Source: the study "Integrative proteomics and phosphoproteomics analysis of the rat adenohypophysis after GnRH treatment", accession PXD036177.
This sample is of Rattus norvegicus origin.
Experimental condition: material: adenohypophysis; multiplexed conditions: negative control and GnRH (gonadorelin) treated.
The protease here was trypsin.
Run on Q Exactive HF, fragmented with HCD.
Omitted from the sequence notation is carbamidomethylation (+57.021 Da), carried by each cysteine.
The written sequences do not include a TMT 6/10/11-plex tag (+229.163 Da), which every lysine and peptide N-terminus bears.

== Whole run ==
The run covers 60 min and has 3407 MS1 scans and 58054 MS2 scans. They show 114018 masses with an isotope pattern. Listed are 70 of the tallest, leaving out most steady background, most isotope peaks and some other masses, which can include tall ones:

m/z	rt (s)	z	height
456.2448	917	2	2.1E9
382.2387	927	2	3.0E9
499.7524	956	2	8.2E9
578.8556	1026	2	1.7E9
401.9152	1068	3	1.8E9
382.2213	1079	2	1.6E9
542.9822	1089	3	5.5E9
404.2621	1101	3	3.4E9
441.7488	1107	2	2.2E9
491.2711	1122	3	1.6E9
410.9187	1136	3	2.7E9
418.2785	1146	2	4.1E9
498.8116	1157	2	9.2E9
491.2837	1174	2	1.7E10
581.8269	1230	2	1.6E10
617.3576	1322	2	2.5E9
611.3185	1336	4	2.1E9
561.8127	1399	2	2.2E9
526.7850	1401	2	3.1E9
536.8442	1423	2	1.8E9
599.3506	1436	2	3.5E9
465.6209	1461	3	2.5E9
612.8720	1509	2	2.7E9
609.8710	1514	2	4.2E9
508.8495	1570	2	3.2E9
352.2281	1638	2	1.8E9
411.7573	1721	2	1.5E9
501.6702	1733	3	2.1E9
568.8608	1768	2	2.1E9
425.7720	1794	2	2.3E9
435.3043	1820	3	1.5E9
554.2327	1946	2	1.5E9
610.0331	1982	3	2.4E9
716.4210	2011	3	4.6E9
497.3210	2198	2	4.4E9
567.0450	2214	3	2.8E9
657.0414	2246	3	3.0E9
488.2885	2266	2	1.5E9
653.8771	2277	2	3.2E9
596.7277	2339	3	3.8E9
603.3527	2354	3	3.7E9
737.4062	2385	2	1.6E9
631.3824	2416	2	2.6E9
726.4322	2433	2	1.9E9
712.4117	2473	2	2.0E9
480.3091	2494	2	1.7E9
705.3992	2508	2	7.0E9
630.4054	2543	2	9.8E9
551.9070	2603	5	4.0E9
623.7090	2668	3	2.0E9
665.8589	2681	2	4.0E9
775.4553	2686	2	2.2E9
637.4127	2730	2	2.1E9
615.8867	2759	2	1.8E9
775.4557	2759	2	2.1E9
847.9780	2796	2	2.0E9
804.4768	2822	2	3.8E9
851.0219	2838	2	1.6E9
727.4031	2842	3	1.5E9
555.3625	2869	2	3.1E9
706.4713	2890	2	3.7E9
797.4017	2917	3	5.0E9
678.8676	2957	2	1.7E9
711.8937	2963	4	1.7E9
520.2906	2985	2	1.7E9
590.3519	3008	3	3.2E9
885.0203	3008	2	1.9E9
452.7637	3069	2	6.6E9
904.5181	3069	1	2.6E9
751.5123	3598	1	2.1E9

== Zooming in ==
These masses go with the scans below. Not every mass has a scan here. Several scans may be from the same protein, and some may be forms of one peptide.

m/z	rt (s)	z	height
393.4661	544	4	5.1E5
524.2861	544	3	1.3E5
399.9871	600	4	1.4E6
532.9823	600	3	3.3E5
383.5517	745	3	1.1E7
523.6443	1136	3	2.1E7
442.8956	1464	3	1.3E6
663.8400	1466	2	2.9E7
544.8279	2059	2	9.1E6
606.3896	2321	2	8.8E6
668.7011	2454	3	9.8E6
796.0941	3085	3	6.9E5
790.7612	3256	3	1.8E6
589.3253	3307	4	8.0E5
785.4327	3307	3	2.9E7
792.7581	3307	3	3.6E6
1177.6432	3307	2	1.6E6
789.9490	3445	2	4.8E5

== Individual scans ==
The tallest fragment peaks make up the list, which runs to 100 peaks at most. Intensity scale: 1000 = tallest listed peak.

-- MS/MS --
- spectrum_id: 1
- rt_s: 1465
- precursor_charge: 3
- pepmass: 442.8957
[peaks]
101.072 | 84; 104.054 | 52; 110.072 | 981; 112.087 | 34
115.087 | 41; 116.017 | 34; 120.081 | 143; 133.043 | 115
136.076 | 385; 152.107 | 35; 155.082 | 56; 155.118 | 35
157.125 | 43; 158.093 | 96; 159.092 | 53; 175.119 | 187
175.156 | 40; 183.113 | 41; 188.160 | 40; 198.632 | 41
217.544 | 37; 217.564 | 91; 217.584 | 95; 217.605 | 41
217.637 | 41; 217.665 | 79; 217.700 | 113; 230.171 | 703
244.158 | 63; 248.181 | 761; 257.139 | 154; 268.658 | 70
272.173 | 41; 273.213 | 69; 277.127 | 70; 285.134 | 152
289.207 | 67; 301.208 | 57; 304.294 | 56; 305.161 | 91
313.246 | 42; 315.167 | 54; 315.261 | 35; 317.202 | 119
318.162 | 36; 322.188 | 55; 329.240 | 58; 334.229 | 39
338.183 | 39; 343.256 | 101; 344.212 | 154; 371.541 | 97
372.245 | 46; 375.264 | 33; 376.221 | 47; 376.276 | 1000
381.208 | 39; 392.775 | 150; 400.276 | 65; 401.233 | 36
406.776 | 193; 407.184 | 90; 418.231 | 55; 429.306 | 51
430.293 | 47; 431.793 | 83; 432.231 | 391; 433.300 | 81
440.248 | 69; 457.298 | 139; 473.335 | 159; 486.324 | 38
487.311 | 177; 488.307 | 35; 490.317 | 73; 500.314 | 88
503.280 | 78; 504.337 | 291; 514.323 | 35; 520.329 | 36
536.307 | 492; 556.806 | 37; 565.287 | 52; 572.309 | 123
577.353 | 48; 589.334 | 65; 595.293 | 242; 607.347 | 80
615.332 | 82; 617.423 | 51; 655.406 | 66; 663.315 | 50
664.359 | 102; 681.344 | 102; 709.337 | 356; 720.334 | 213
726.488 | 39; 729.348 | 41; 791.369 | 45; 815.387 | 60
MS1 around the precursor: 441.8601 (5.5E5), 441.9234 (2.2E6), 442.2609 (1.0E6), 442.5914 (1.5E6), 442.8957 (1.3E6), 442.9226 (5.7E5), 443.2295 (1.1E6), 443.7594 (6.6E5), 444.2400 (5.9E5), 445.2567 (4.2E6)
Peptide: SWCGACK
Conf.: 99%
Assignments: y1 376.276, cleaved tag 230.171, y2 536.307, b4 720.334, b1 317.202, imm. C(cam) 133.043, y4 664.359, y3 607.347, b2 503.280, y2(2+) 268.658, a1 289.207, y3-18 589.334, imm. W 159.092, b3 663.315, b5 791.369

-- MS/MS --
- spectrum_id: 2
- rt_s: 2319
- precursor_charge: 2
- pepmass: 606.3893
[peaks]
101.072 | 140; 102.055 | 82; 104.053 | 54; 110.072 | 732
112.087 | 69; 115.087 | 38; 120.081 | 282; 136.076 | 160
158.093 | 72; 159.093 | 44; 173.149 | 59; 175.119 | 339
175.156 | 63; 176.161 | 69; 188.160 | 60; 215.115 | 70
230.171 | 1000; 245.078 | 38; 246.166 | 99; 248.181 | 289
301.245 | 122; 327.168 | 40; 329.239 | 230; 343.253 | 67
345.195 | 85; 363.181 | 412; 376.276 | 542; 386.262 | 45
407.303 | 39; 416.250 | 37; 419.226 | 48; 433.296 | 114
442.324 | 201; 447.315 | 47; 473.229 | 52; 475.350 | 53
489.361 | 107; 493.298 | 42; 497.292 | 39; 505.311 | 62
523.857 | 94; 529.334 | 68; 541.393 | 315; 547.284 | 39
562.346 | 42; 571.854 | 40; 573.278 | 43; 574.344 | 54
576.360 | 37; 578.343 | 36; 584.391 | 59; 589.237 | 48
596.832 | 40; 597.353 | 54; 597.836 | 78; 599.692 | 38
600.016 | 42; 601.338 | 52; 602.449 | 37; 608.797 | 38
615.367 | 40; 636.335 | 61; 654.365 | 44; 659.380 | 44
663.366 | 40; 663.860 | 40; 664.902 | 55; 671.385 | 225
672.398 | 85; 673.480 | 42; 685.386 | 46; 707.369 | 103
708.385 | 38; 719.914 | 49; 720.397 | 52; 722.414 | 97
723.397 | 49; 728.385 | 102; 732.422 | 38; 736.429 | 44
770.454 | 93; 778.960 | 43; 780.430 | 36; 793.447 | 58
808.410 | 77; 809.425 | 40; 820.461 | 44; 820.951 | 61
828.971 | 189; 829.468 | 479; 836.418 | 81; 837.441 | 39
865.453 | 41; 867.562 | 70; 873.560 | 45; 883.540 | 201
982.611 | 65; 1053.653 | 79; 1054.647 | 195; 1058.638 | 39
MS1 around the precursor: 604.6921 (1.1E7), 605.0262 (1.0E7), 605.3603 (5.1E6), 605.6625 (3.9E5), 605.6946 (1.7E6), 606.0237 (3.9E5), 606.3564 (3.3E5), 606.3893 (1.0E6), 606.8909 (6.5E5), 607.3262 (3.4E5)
Peptide: VLVPTQIGR
Conf.: 99%
Assignments: cleaved tag 230.171, y1 175.119, b3 541.393, b1 329.239, y6 671.385, b2 442.324, y8 883.540, imm. Q 101.072, a1 301.245, y7 770.454, y1-17 158.093, y2-17 215.115, imm. R-17 112.087, y6-17 654.365

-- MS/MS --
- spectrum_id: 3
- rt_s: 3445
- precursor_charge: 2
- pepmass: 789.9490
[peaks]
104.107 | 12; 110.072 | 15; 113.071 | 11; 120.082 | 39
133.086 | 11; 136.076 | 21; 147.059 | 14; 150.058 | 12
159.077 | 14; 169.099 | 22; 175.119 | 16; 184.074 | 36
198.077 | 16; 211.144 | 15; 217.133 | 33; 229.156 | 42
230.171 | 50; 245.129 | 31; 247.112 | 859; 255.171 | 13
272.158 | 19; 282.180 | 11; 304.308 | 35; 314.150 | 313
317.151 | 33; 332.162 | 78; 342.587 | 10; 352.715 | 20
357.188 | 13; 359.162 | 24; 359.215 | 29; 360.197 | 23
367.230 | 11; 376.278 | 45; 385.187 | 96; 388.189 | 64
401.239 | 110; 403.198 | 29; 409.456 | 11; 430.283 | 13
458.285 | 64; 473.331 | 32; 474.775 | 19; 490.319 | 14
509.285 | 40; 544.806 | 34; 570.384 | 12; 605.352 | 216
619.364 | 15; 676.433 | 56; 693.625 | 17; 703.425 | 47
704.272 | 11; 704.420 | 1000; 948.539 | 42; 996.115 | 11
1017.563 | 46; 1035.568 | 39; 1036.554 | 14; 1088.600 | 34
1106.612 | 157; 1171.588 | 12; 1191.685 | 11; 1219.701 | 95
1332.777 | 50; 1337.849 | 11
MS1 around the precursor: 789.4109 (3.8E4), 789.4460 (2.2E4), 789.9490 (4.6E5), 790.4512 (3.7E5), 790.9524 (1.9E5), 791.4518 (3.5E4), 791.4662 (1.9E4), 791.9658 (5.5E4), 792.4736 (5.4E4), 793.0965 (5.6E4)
Peptide: EVFVPFSALLPM
Conf.: 99%
Assignments: b4 704.420, y2 247.112, internal PFS-18 314.150, b3 605.352, b8 1106.612, b9 1219.701, internal PFS 332.162, b2 458.285, b10 1332.777, cleaved tag 230.171, b7-18 1017.563, b6 948.539, b7 1035.568, imm. F 120.082, b8-18 1088.600, internal PF-28 217.133, internal PF 245.129, b1 359.215, internal PFSA 403.198, y3 360.197, internal LP 211.144, internal SA 159.077, a2 430.283, y1 150.058

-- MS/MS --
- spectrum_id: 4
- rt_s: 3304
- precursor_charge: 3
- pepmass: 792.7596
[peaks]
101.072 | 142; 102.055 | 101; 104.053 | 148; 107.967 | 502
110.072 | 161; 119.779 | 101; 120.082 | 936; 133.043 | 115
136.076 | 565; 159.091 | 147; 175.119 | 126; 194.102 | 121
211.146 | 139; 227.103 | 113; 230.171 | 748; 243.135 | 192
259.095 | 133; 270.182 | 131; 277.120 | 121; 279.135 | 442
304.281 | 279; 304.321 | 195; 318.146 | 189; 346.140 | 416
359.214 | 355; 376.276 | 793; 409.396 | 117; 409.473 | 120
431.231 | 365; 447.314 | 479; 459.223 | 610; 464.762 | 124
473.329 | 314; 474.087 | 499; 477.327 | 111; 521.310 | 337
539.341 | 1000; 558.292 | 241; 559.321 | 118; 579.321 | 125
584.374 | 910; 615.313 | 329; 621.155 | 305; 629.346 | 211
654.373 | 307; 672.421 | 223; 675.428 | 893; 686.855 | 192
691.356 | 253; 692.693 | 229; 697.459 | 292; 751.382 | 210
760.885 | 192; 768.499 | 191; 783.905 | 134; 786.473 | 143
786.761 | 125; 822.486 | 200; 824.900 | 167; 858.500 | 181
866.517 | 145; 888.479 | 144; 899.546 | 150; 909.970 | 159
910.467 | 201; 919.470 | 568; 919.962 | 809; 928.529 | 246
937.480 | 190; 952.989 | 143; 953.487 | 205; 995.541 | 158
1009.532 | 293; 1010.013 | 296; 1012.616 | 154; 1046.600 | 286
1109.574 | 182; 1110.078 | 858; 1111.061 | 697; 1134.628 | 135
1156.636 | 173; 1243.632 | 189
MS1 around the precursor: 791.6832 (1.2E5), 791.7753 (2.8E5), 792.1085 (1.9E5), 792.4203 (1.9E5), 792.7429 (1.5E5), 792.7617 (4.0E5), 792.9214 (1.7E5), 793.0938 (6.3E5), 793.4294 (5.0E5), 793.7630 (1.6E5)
Peptide: EISLWFQPEELVDYK plus a sodium ion in place of a proton (+21.982 Da), site not determined
Conf.: 90%
Assignments: y2 539.341, imm. F 120.082, y1 376.276, cleaved tag 230.171, imm. Y 136.076, b1 359.214, y3 654.373, y14(2+) 1009.532, b4 672.421, y10-17(2+) 751.382, y13(2+)+i 953.487, y8 1243.632, b5 858.500, y6 995.541, imm. W 159.091, y5 866.517, y13(2+) 952.989, imm. Q 101.072, prec-18(3+) 786.761, b3 559.321, imm. E 102.055

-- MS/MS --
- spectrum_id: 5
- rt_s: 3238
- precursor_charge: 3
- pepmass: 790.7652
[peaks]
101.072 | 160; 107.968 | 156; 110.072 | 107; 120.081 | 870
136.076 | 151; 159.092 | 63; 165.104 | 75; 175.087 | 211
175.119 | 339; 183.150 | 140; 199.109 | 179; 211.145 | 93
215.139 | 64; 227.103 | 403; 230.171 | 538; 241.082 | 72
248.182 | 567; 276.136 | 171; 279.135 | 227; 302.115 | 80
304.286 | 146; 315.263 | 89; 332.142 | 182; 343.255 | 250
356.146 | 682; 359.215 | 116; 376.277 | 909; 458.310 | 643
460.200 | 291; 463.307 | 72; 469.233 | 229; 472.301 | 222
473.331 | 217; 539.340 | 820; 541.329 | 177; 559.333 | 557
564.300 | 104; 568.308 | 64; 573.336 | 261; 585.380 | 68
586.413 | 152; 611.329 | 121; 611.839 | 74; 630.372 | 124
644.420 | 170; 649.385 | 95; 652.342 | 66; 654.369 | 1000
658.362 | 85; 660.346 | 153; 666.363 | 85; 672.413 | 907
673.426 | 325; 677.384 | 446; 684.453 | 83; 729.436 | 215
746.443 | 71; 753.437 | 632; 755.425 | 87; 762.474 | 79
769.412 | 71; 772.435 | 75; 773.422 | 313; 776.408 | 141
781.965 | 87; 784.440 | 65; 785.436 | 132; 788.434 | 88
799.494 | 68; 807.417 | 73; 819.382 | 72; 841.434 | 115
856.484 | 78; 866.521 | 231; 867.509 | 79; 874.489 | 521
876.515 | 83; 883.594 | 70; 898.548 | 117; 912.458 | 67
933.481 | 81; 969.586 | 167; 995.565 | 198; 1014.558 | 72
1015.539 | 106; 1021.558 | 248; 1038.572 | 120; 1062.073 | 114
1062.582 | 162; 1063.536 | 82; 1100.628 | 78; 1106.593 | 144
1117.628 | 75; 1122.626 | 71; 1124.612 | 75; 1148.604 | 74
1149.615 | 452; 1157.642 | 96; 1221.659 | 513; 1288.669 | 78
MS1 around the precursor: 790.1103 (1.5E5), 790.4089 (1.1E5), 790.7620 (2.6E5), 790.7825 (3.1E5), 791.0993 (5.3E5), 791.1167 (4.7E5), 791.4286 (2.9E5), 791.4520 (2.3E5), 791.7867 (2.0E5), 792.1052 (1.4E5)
Relative to scan 4, the neutral mass is about 5.98 Da lighter. Recurring here: scan 4's b1, b3, b4, y1, y2, y3 and y5.
Peptide: EISLW[Oxidation]FQPEELVDYK
Conf.: 90%
Assignments: y3 654.369, y1 376.277, b4 672.413, imm. F 120.081, y2 539.340, internal PEE 356.146, y4 753.437, b3 559.333, cleaved tag 230.171, b5 874.489, y8 1221.659, b7 1149.615, internal PE 227.103, b6 1021.558, y5 866.521, internal PEEL 469.233, b2 472.301, y6 995.565, internal PE-28 199.109, internal FQ 276.136, a4 644.420, imm. Q 101.072, imm. Y 136.076, y7-18 1106.593, y8(2+) 611.329, b1 359.215, y9-18(2+) 666.363, b5-18 856.484, y7 1124.612, imm. W 159.092

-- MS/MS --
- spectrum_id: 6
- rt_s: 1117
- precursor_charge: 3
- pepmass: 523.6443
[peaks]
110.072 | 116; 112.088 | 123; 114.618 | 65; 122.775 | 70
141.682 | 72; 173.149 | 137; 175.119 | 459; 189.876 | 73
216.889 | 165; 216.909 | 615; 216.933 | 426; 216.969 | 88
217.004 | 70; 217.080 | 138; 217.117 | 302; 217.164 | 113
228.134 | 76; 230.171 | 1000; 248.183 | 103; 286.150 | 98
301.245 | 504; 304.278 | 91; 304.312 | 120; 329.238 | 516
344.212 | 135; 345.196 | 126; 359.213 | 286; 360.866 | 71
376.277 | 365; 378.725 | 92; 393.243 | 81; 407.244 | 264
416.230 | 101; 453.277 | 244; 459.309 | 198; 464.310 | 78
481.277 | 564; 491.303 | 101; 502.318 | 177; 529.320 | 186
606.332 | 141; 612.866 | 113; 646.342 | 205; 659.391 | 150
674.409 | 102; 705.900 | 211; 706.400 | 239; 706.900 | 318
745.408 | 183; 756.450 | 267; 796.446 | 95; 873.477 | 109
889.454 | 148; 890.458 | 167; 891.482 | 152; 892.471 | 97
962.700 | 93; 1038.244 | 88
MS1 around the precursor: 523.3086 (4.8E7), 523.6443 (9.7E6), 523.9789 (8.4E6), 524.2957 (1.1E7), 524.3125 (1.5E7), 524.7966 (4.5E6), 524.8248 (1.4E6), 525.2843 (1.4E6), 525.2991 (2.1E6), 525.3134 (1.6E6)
Peptide: DAIAGRPPADK
Conf.: 99%
Assignments: cleaved tag 230.171, y1 376.277, y5 756.450, b6(2+) 407.244, b3 529.320, y4 659.391, b1 345.196, imm. R-17 112.088, y10(2+) 612.866, y2 491.303, b2 416.230, b6-17 796.446, y5(2+) 378.725

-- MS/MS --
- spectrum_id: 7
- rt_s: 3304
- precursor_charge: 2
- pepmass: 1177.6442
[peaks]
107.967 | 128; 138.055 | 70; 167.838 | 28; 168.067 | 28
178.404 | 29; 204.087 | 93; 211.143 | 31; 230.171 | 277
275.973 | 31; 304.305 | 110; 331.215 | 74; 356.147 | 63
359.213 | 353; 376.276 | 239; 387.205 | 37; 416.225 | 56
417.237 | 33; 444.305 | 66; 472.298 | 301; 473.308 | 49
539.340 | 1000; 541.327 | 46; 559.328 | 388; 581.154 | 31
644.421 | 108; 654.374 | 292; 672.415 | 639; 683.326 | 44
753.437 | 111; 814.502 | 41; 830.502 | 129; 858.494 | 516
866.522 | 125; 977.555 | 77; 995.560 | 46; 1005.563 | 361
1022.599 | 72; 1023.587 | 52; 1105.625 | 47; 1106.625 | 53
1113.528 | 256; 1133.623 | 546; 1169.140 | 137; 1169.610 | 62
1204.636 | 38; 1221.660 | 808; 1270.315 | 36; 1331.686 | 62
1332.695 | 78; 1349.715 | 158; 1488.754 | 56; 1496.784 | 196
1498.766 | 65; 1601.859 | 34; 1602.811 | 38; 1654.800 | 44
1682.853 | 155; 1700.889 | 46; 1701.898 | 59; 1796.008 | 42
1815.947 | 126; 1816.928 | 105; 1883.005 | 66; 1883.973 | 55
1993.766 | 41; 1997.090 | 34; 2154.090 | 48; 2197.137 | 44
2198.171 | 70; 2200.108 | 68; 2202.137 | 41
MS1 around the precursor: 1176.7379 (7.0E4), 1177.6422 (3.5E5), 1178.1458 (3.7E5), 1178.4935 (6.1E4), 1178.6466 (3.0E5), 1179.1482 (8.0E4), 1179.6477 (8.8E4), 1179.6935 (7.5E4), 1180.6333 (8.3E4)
Relative to scan 5, this peptide measures about 16.00 Da lighter. The peaks in common include that scan's b4, y1, y2, y3, y4, y5, y6 and y8. Shifted by that mass: scan 5's b5 to 858.494, b6 to 1005.563, b7 to 1133.623.
Peptide: EISLWFQPEELVDYK
Conf.: 99%
Assignments: y2 539.340, y8 1221.660, b4 672.415, b7 1133.623, b5 858.494, b3 559.328, b6 1005.563, b1 359.213, b2 472.298, y3 654.374, cleaved tag 230.171, y1 376.276, y10 1496.784, y9 1349.715, y11 1682.853, prec-17(2+) 1169.140, a5 830.502, b13 1815.947, y5 866.522, y4 753.437, a4 644.421, y9-17 1332.695, y6-18 977.555, a1 331.215, y13 1883.005, a2 444.305, internal PEE 356.147, b10 1488.754, a7+i 1106.625, a7 1105.625, y6 995.560, b3-18 541.327, internal PEELVD 683.326, y8-17 1204.636, internal SLW 387.205, b11 1601.859

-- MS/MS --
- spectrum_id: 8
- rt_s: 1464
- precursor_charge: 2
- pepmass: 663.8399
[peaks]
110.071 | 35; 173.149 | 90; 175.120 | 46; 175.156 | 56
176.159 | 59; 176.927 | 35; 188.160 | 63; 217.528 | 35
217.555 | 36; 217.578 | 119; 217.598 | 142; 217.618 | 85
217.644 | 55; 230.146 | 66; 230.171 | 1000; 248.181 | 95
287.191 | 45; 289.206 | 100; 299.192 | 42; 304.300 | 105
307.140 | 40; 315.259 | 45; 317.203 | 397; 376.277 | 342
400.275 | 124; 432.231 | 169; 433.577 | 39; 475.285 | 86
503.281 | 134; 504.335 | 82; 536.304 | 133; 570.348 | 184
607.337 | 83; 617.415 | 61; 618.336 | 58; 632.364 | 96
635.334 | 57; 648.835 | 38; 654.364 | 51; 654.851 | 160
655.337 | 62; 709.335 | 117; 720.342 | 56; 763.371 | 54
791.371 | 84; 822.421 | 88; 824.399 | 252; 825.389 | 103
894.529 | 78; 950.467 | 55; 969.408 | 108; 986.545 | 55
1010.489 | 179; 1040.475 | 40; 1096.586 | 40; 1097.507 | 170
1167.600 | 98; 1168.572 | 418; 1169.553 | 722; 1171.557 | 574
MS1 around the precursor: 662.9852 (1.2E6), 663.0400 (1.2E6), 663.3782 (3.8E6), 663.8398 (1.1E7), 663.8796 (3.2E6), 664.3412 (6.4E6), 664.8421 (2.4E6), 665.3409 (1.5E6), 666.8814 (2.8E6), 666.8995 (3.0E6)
Same neutral mass as scan 1, at another charge and at about the same time. Shared peaks include scan 1's b1, b2, b4, b5, y1, y2 and y3.
Peptide: SWCGACK
Conf.: 98%
Assignments: cleaved tag 230.171, b1 317.203, y1 376.277, y5 824.399, y6 1010.489, b2 503.281, y2 536.304, a1 289.206, a2 475.285, b5 791.371, y3 607.337, b4 720.342

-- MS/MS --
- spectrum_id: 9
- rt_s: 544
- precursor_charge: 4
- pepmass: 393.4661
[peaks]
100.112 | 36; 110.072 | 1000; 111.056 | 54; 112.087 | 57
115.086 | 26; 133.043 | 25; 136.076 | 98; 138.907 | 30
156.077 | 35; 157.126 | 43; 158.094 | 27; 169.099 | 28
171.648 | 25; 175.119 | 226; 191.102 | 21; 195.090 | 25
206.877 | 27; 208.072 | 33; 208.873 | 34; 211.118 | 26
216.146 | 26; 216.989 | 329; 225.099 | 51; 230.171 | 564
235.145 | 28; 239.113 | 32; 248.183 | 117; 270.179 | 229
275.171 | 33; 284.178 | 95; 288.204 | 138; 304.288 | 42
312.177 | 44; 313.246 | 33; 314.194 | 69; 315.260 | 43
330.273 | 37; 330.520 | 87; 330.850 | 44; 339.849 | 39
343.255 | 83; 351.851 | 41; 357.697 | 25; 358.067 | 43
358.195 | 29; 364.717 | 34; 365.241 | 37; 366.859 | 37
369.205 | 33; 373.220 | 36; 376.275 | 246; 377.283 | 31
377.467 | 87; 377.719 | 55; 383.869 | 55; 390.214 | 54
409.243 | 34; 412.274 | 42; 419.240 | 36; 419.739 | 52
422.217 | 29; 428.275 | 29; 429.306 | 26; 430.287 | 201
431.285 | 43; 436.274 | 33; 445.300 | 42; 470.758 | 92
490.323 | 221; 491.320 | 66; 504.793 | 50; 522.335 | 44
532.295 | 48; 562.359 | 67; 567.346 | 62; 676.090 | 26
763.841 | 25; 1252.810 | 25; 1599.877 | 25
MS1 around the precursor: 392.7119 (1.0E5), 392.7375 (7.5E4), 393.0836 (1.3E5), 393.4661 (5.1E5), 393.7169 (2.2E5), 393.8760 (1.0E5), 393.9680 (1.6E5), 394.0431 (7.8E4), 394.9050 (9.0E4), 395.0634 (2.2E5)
Peptide: LSHM[Oxidation]ETHNK
Conf.: 99%
Assignments: imm. H 110.072, cleaved tag 230.171, y1 376.275, y2 490.323, b2 430.287, b3(2+) 284.178, prec-64(4+) 377.467, b1 343.255, y3(2+) 314.194, b3 567.346, prec-64(4+)+i 377.719, a1 315.260, b2-18 412.274, y4(2+) 364.717, b3-18(2+) 275.171, b5(2+) 422.217, b4(2+) 357.697

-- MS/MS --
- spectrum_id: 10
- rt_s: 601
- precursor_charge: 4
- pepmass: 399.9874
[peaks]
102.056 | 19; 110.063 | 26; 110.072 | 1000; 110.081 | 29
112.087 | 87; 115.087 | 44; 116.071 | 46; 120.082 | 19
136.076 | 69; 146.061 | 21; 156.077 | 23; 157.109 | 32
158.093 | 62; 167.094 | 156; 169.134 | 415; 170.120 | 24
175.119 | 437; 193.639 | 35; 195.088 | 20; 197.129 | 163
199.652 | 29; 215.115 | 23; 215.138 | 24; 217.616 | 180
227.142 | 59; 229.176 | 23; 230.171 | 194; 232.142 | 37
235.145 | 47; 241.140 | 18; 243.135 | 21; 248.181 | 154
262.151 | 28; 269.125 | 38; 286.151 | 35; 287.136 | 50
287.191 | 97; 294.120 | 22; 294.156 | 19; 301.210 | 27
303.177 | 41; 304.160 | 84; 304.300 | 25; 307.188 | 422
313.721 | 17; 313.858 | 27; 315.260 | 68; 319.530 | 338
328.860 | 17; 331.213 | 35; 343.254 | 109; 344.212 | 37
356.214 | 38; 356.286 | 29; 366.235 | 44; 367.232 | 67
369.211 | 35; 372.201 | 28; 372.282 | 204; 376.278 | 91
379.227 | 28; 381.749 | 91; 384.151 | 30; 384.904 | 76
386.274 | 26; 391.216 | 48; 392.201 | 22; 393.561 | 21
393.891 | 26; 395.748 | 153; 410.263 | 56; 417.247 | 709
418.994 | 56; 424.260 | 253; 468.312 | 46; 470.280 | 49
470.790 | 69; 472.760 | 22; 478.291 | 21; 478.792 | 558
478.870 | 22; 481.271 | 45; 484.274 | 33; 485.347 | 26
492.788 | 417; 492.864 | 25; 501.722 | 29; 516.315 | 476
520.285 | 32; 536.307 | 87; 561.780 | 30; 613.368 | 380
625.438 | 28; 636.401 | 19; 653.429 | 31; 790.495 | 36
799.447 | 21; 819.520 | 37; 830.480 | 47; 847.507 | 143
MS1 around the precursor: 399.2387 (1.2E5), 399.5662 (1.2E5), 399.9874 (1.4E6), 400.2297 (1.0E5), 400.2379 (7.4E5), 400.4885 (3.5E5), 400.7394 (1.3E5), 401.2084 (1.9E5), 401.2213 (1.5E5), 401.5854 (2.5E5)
Peptide: RVPAHGHPVIER
Conf.: 99%
Assignments: imm. H 110.072, y3 417.247, y4 516.315, y1 175.119, y5(2+) 307.188, b7(2+) 492.788, internal VP-28 169.134, y5 613.368, b6(2+) 424.260, cleaved tag 230.171, internal VP 197.129, internal HG-28 167.094, b5(2+) 395.748, b6 847.507, imm. R-17 112.087, y2 304.160, y1-17 158.093, y2-17 287.136, b6-17 830.480, b2-17 468.312, a6 819.520, b5 790.495, b1(2+) 193.639, y2-18 286.151, b7-17(2+) 484.274, y1-18 157.109, b4 653.429, a4 625.438, b1 386.274, internal IE-28 215.138, y8(2+) 472.760, internal IE 243.135, internal HG 195.088, b4-17 636.401, imm. E 102.056, b7(3+) 328.860

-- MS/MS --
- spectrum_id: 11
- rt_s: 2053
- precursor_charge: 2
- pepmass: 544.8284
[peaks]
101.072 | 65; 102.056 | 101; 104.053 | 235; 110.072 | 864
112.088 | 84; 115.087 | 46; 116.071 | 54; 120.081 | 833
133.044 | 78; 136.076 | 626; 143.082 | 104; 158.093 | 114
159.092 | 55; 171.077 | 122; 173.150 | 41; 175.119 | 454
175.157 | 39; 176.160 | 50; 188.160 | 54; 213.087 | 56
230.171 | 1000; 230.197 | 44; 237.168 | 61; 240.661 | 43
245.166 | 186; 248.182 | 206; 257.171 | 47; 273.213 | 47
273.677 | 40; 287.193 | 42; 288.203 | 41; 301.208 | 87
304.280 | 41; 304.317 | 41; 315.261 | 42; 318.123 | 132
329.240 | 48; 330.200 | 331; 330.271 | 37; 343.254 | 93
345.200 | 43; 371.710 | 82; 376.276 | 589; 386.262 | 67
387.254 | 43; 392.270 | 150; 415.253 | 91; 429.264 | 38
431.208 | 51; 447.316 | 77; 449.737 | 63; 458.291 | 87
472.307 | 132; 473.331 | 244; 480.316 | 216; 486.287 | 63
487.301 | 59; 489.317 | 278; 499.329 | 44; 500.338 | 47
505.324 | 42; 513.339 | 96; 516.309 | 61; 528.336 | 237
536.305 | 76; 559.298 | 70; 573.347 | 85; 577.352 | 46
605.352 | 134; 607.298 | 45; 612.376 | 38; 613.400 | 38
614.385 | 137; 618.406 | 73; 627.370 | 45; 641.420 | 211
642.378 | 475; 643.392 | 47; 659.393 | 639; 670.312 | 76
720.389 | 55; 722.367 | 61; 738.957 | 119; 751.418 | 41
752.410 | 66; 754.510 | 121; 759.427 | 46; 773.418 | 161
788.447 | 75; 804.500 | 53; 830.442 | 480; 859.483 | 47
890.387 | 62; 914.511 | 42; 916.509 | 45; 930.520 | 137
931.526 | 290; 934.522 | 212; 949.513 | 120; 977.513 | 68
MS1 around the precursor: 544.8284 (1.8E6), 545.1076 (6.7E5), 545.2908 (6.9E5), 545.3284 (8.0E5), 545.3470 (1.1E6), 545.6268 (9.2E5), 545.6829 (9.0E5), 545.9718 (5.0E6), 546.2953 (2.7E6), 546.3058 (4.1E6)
Peptide: ANLILCR
Conf.: 80%
Assignments: cleaved tag 230.171, y1 175.119, b3 528.336, b4 641.420, y2-17 318.123, b5 754.510, y1-17 158.093, b2 415.253, b1 301.208, imm. R-17 112.088, imm. C(cam) 133.044, y6 788.447, y3-17 431.208, a1 273.213, a3 500.338, a2 387.254

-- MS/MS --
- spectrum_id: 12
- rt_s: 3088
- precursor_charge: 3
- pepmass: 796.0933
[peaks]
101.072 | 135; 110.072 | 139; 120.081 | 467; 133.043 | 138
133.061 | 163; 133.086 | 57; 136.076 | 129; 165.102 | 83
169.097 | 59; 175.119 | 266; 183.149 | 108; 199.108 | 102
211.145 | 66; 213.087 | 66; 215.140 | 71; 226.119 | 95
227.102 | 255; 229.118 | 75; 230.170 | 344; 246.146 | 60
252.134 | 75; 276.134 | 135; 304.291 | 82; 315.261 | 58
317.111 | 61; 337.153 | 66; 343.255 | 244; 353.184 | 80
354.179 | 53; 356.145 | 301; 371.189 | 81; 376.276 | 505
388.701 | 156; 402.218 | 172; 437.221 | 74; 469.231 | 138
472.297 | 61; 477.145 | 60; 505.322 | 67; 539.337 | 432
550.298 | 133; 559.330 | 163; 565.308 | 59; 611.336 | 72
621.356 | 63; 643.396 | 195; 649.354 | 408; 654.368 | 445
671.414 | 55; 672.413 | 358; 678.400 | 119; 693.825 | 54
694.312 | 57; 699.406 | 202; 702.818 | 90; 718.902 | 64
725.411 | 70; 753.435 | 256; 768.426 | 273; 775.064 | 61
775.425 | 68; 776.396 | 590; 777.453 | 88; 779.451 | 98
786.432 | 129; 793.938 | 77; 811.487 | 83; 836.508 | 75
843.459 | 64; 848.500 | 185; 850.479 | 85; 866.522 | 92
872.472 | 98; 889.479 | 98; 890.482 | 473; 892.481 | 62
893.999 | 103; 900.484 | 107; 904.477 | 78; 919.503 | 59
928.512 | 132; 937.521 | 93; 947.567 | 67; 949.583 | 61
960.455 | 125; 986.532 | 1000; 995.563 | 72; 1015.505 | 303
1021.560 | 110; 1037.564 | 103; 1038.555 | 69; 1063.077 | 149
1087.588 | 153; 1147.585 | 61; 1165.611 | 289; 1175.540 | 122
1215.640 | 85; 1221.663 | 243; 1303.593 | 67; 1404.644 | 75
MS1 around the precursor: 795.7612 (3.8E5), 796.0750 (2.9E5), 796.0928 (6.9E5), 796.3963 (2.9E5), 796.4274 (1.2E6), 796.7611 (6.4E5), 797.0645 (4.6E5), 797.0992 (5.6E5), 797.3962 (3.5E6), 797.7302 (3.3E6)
Relative to scan 7, this peptide measures about 31.98 Da heavier. The peaks in common include that scan's b4, y1, y2, y3, y4, y5, y6 and y8. Moved by the same mass: scan 7's b5 to 890.482, b7 to 1165.611.
Peptide: EISLW[Dioxidation]FQPEELVDYK
Conf.: 90%
Assignments: y1 376.276, b5 890.482, imm. F 120.081, y3 654.368, y2 539.337, b4 672.413, cleaved tag 230.170, internal PEE 356.145, b7 1165.611, y4 753.435, y8 1221.663, y5-18 848.500, b3 559.330, internal PEEL 469.231, imm. Q 101.072, imm. Y 136.076, b5-18 872.472, y5 866.522, y8(2+) 611.336, y6 995.563, b2 472.297

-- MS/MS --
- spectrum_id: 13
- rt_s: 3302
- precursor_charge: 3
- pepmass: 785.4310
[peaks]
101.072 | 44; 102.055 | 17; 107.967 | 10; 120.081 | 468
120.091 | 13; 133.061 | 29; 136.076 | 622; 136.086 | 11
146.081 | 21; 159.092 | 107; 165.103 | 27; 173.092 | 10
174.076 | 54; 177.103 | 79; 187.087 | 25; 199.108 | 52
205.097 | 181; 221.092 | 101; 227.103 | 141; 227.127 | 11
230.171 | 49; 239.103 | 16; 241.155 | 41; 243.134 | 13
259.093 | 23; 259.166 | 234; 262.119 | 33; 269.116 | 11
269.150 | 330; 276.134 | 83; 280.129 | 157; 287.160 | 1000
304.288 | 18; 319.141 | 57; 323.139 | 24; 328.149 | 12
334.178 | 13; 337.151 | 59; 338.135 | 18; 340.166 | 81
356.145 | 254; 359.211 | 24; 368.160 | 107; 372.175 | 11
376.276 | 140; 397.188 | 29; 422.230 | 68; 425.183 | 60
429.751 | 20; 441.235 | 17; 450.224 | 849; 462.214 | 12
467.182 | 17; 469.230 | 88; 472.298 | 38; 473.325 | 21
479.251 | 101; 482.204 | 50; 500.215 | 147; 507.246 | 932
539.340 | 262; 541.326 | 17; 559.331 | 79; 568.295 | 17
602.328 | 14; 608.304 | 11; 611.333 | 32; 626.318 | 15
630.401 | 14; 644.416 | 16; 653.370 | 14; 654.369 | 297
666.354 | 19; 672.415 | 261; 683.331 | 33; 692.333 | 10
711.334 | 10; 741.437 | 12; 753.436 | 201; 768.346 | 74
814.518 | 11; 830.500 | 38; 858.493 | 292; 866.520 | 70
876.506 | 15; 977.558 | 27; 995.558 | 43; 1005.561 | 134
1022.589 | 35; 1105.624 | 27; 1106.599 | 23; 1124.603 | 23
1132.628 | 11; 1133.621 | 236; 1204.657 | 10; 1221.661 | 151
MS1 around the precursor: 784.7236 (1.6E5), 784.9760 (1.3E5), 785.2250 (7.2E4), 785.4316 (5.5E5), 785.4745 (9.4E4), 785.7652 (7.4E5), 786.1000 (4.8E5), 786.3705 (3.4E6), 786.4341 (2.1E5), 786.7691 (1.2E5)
The same neutral mass as scan 7, in a different charge state and at about the same time. Recurring here: that scan's b7, y1, y2, y3, y4, y5, y6 and y8.
Peptide: EISLWFQPEELVDYK
Conf.: 99%
Assignments: imm. Y 136.076, imm. F 120.081, y3 654.369, b5 858.493, y2 539.340, b4 672.415, internal PEE 356.145, b7 1133.621, y4 753.436, y8 1221.661, y1 376.276, b6 1005.561, imm. W 159.092, internal PEEL 469.230, b3 559.331, y5 866.520, cleaved tag 230.171, imm. Q 101.072, y6 995.558, a5 830.500, b2 472.298, internal PEELVD 683.331, y8(2+) 611.333, y6-18 977.558, a7 1105.624, b1 359.211, y7-18 1106.599, y7 1124.603, y9-18(2+) 666.354, internal PEE-18 338.135, imm. E 102.055, internal PEELV 568.295, a4 644.416, y8-18(2+) 602.328, internal WFQ 462.214, internal EEL 372.175

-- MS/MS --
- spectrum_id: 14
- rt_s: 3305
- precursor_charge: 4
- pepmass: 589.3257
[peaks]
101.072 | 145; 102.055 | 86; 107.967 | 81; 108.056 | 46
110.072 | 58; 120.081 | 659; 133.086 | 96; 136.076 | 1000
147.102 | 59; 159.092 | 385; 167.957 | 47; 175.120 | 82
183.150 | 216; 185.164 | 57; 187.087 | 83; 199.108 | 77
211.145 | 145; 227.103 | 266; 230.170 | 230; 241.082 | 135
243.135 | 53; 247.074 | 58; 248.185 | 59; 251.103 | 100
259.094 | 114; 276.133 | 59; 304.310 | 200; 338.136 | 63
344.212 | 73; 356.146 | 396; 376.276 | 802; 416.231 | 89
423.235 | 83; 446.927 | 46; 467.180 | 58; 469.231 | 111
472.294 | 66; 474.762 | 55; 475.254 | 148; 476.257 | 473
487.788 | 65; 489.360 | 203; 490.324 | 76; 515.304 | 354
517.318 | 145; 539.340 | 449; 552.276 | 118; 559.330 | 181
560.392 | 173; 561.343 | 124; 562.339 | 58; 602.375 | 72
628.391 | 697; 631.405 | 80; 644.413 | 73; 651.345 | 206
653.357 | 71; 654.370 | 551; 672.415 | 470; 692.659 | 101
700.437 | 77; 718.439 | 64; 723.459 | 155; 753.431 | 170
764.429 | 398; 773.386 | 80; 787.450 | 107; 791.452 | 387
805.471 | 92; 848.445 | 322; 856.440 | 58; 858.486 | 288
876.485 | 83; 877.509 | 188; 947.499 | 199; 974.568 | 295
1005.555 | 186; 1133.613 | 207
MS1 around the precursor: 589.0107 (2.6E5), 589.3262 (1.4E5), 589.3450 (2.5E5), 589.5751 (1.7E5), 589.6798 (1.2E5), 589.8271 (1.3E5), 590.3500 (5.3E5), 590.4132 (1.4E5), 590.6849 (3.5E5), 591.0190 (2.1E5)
The same neutral mass as scan 7, at another charge and at about the same time. Shared peaks include that scan's b4, b5, b6, b7, y1, y2, y3 and y4.
Peptide: EISLWFQPEELVDYK
Conf.: 99%
Assignments: imm. Y 136.076, y1 376.276, imm. F 120.081, y3 654.370, b4 672.415, y2 539.340, internal PEE 356.146, imm. W 159.092, b5 858.486, cleaved tag 230.170, b7 1133.613, b6 1005.555, b3 559.330, y4 753.431, imm. Q 101.072, internal PEEL 469.231, imm. E 102.055, a4 644.413, b2 472.294, internal PEE-18 338.136

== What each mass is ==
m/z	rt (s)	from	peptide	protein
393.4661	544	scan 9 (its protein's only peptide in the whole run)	LSHM[Oxidation]ETHNK	B4galnt3 (rests on one peptide)
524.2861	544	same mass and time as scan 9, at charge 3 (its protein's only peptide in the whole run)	LSHM[Oxidation]ETHNK	B4galnt3 (rests on one peptide)
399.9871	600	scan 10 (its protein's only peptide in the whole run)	RVPAHGHPVIER	Utp3 (rests on one peptide)
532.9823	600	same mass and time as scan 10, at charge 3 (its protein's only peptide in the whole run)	RVPAHGHPVIER	Utp3 (rests on one peptide)
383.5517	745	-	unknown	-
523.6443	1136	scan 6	DAIAGRPPADK	Atl3
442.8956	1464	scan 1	SWCGACK	Txndc12
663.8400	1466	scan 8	SWCGACK	Txndc12
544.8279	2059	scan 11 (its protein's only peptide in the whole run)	ANLILCR (uncertain)	Lmo3, if the peptide is right (rests on one peptide)
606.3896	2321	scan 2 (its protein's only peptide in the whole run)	VLVPTQIGR	Fv1 (rests on one peptide)
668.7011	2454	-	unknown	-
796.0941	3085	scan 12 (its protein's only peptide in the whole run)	EISLW[Dioxidation]FQPEELVDYK	Nme1 (rests on one peptide)
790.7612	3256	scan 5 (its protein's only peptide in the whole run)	EISLW[Oxidation]FQPEELVDYK	Nme1 (rests on one peptide)
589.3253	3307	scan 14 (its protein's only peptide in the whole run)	EISLWFQPEELVDYK	Nme1 (rests on one peptide)
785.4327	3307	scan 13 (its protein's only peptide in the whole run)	EISLWFQPEELVDYK	Nme1 (rests on one peptide)
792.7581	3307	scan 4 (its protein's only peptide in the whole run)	EISLWFQPEELVDYK with a sodium ion in place of a proton (+21.982 Da); the site is not settled	Nme1 (rests on one peptide)
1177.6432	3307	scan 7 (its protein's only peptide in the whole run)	EISLWFQPEELVDYK	Nme1 (rests on one peptide)
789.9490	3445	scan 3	EVFVPFSALLPM	Isyna1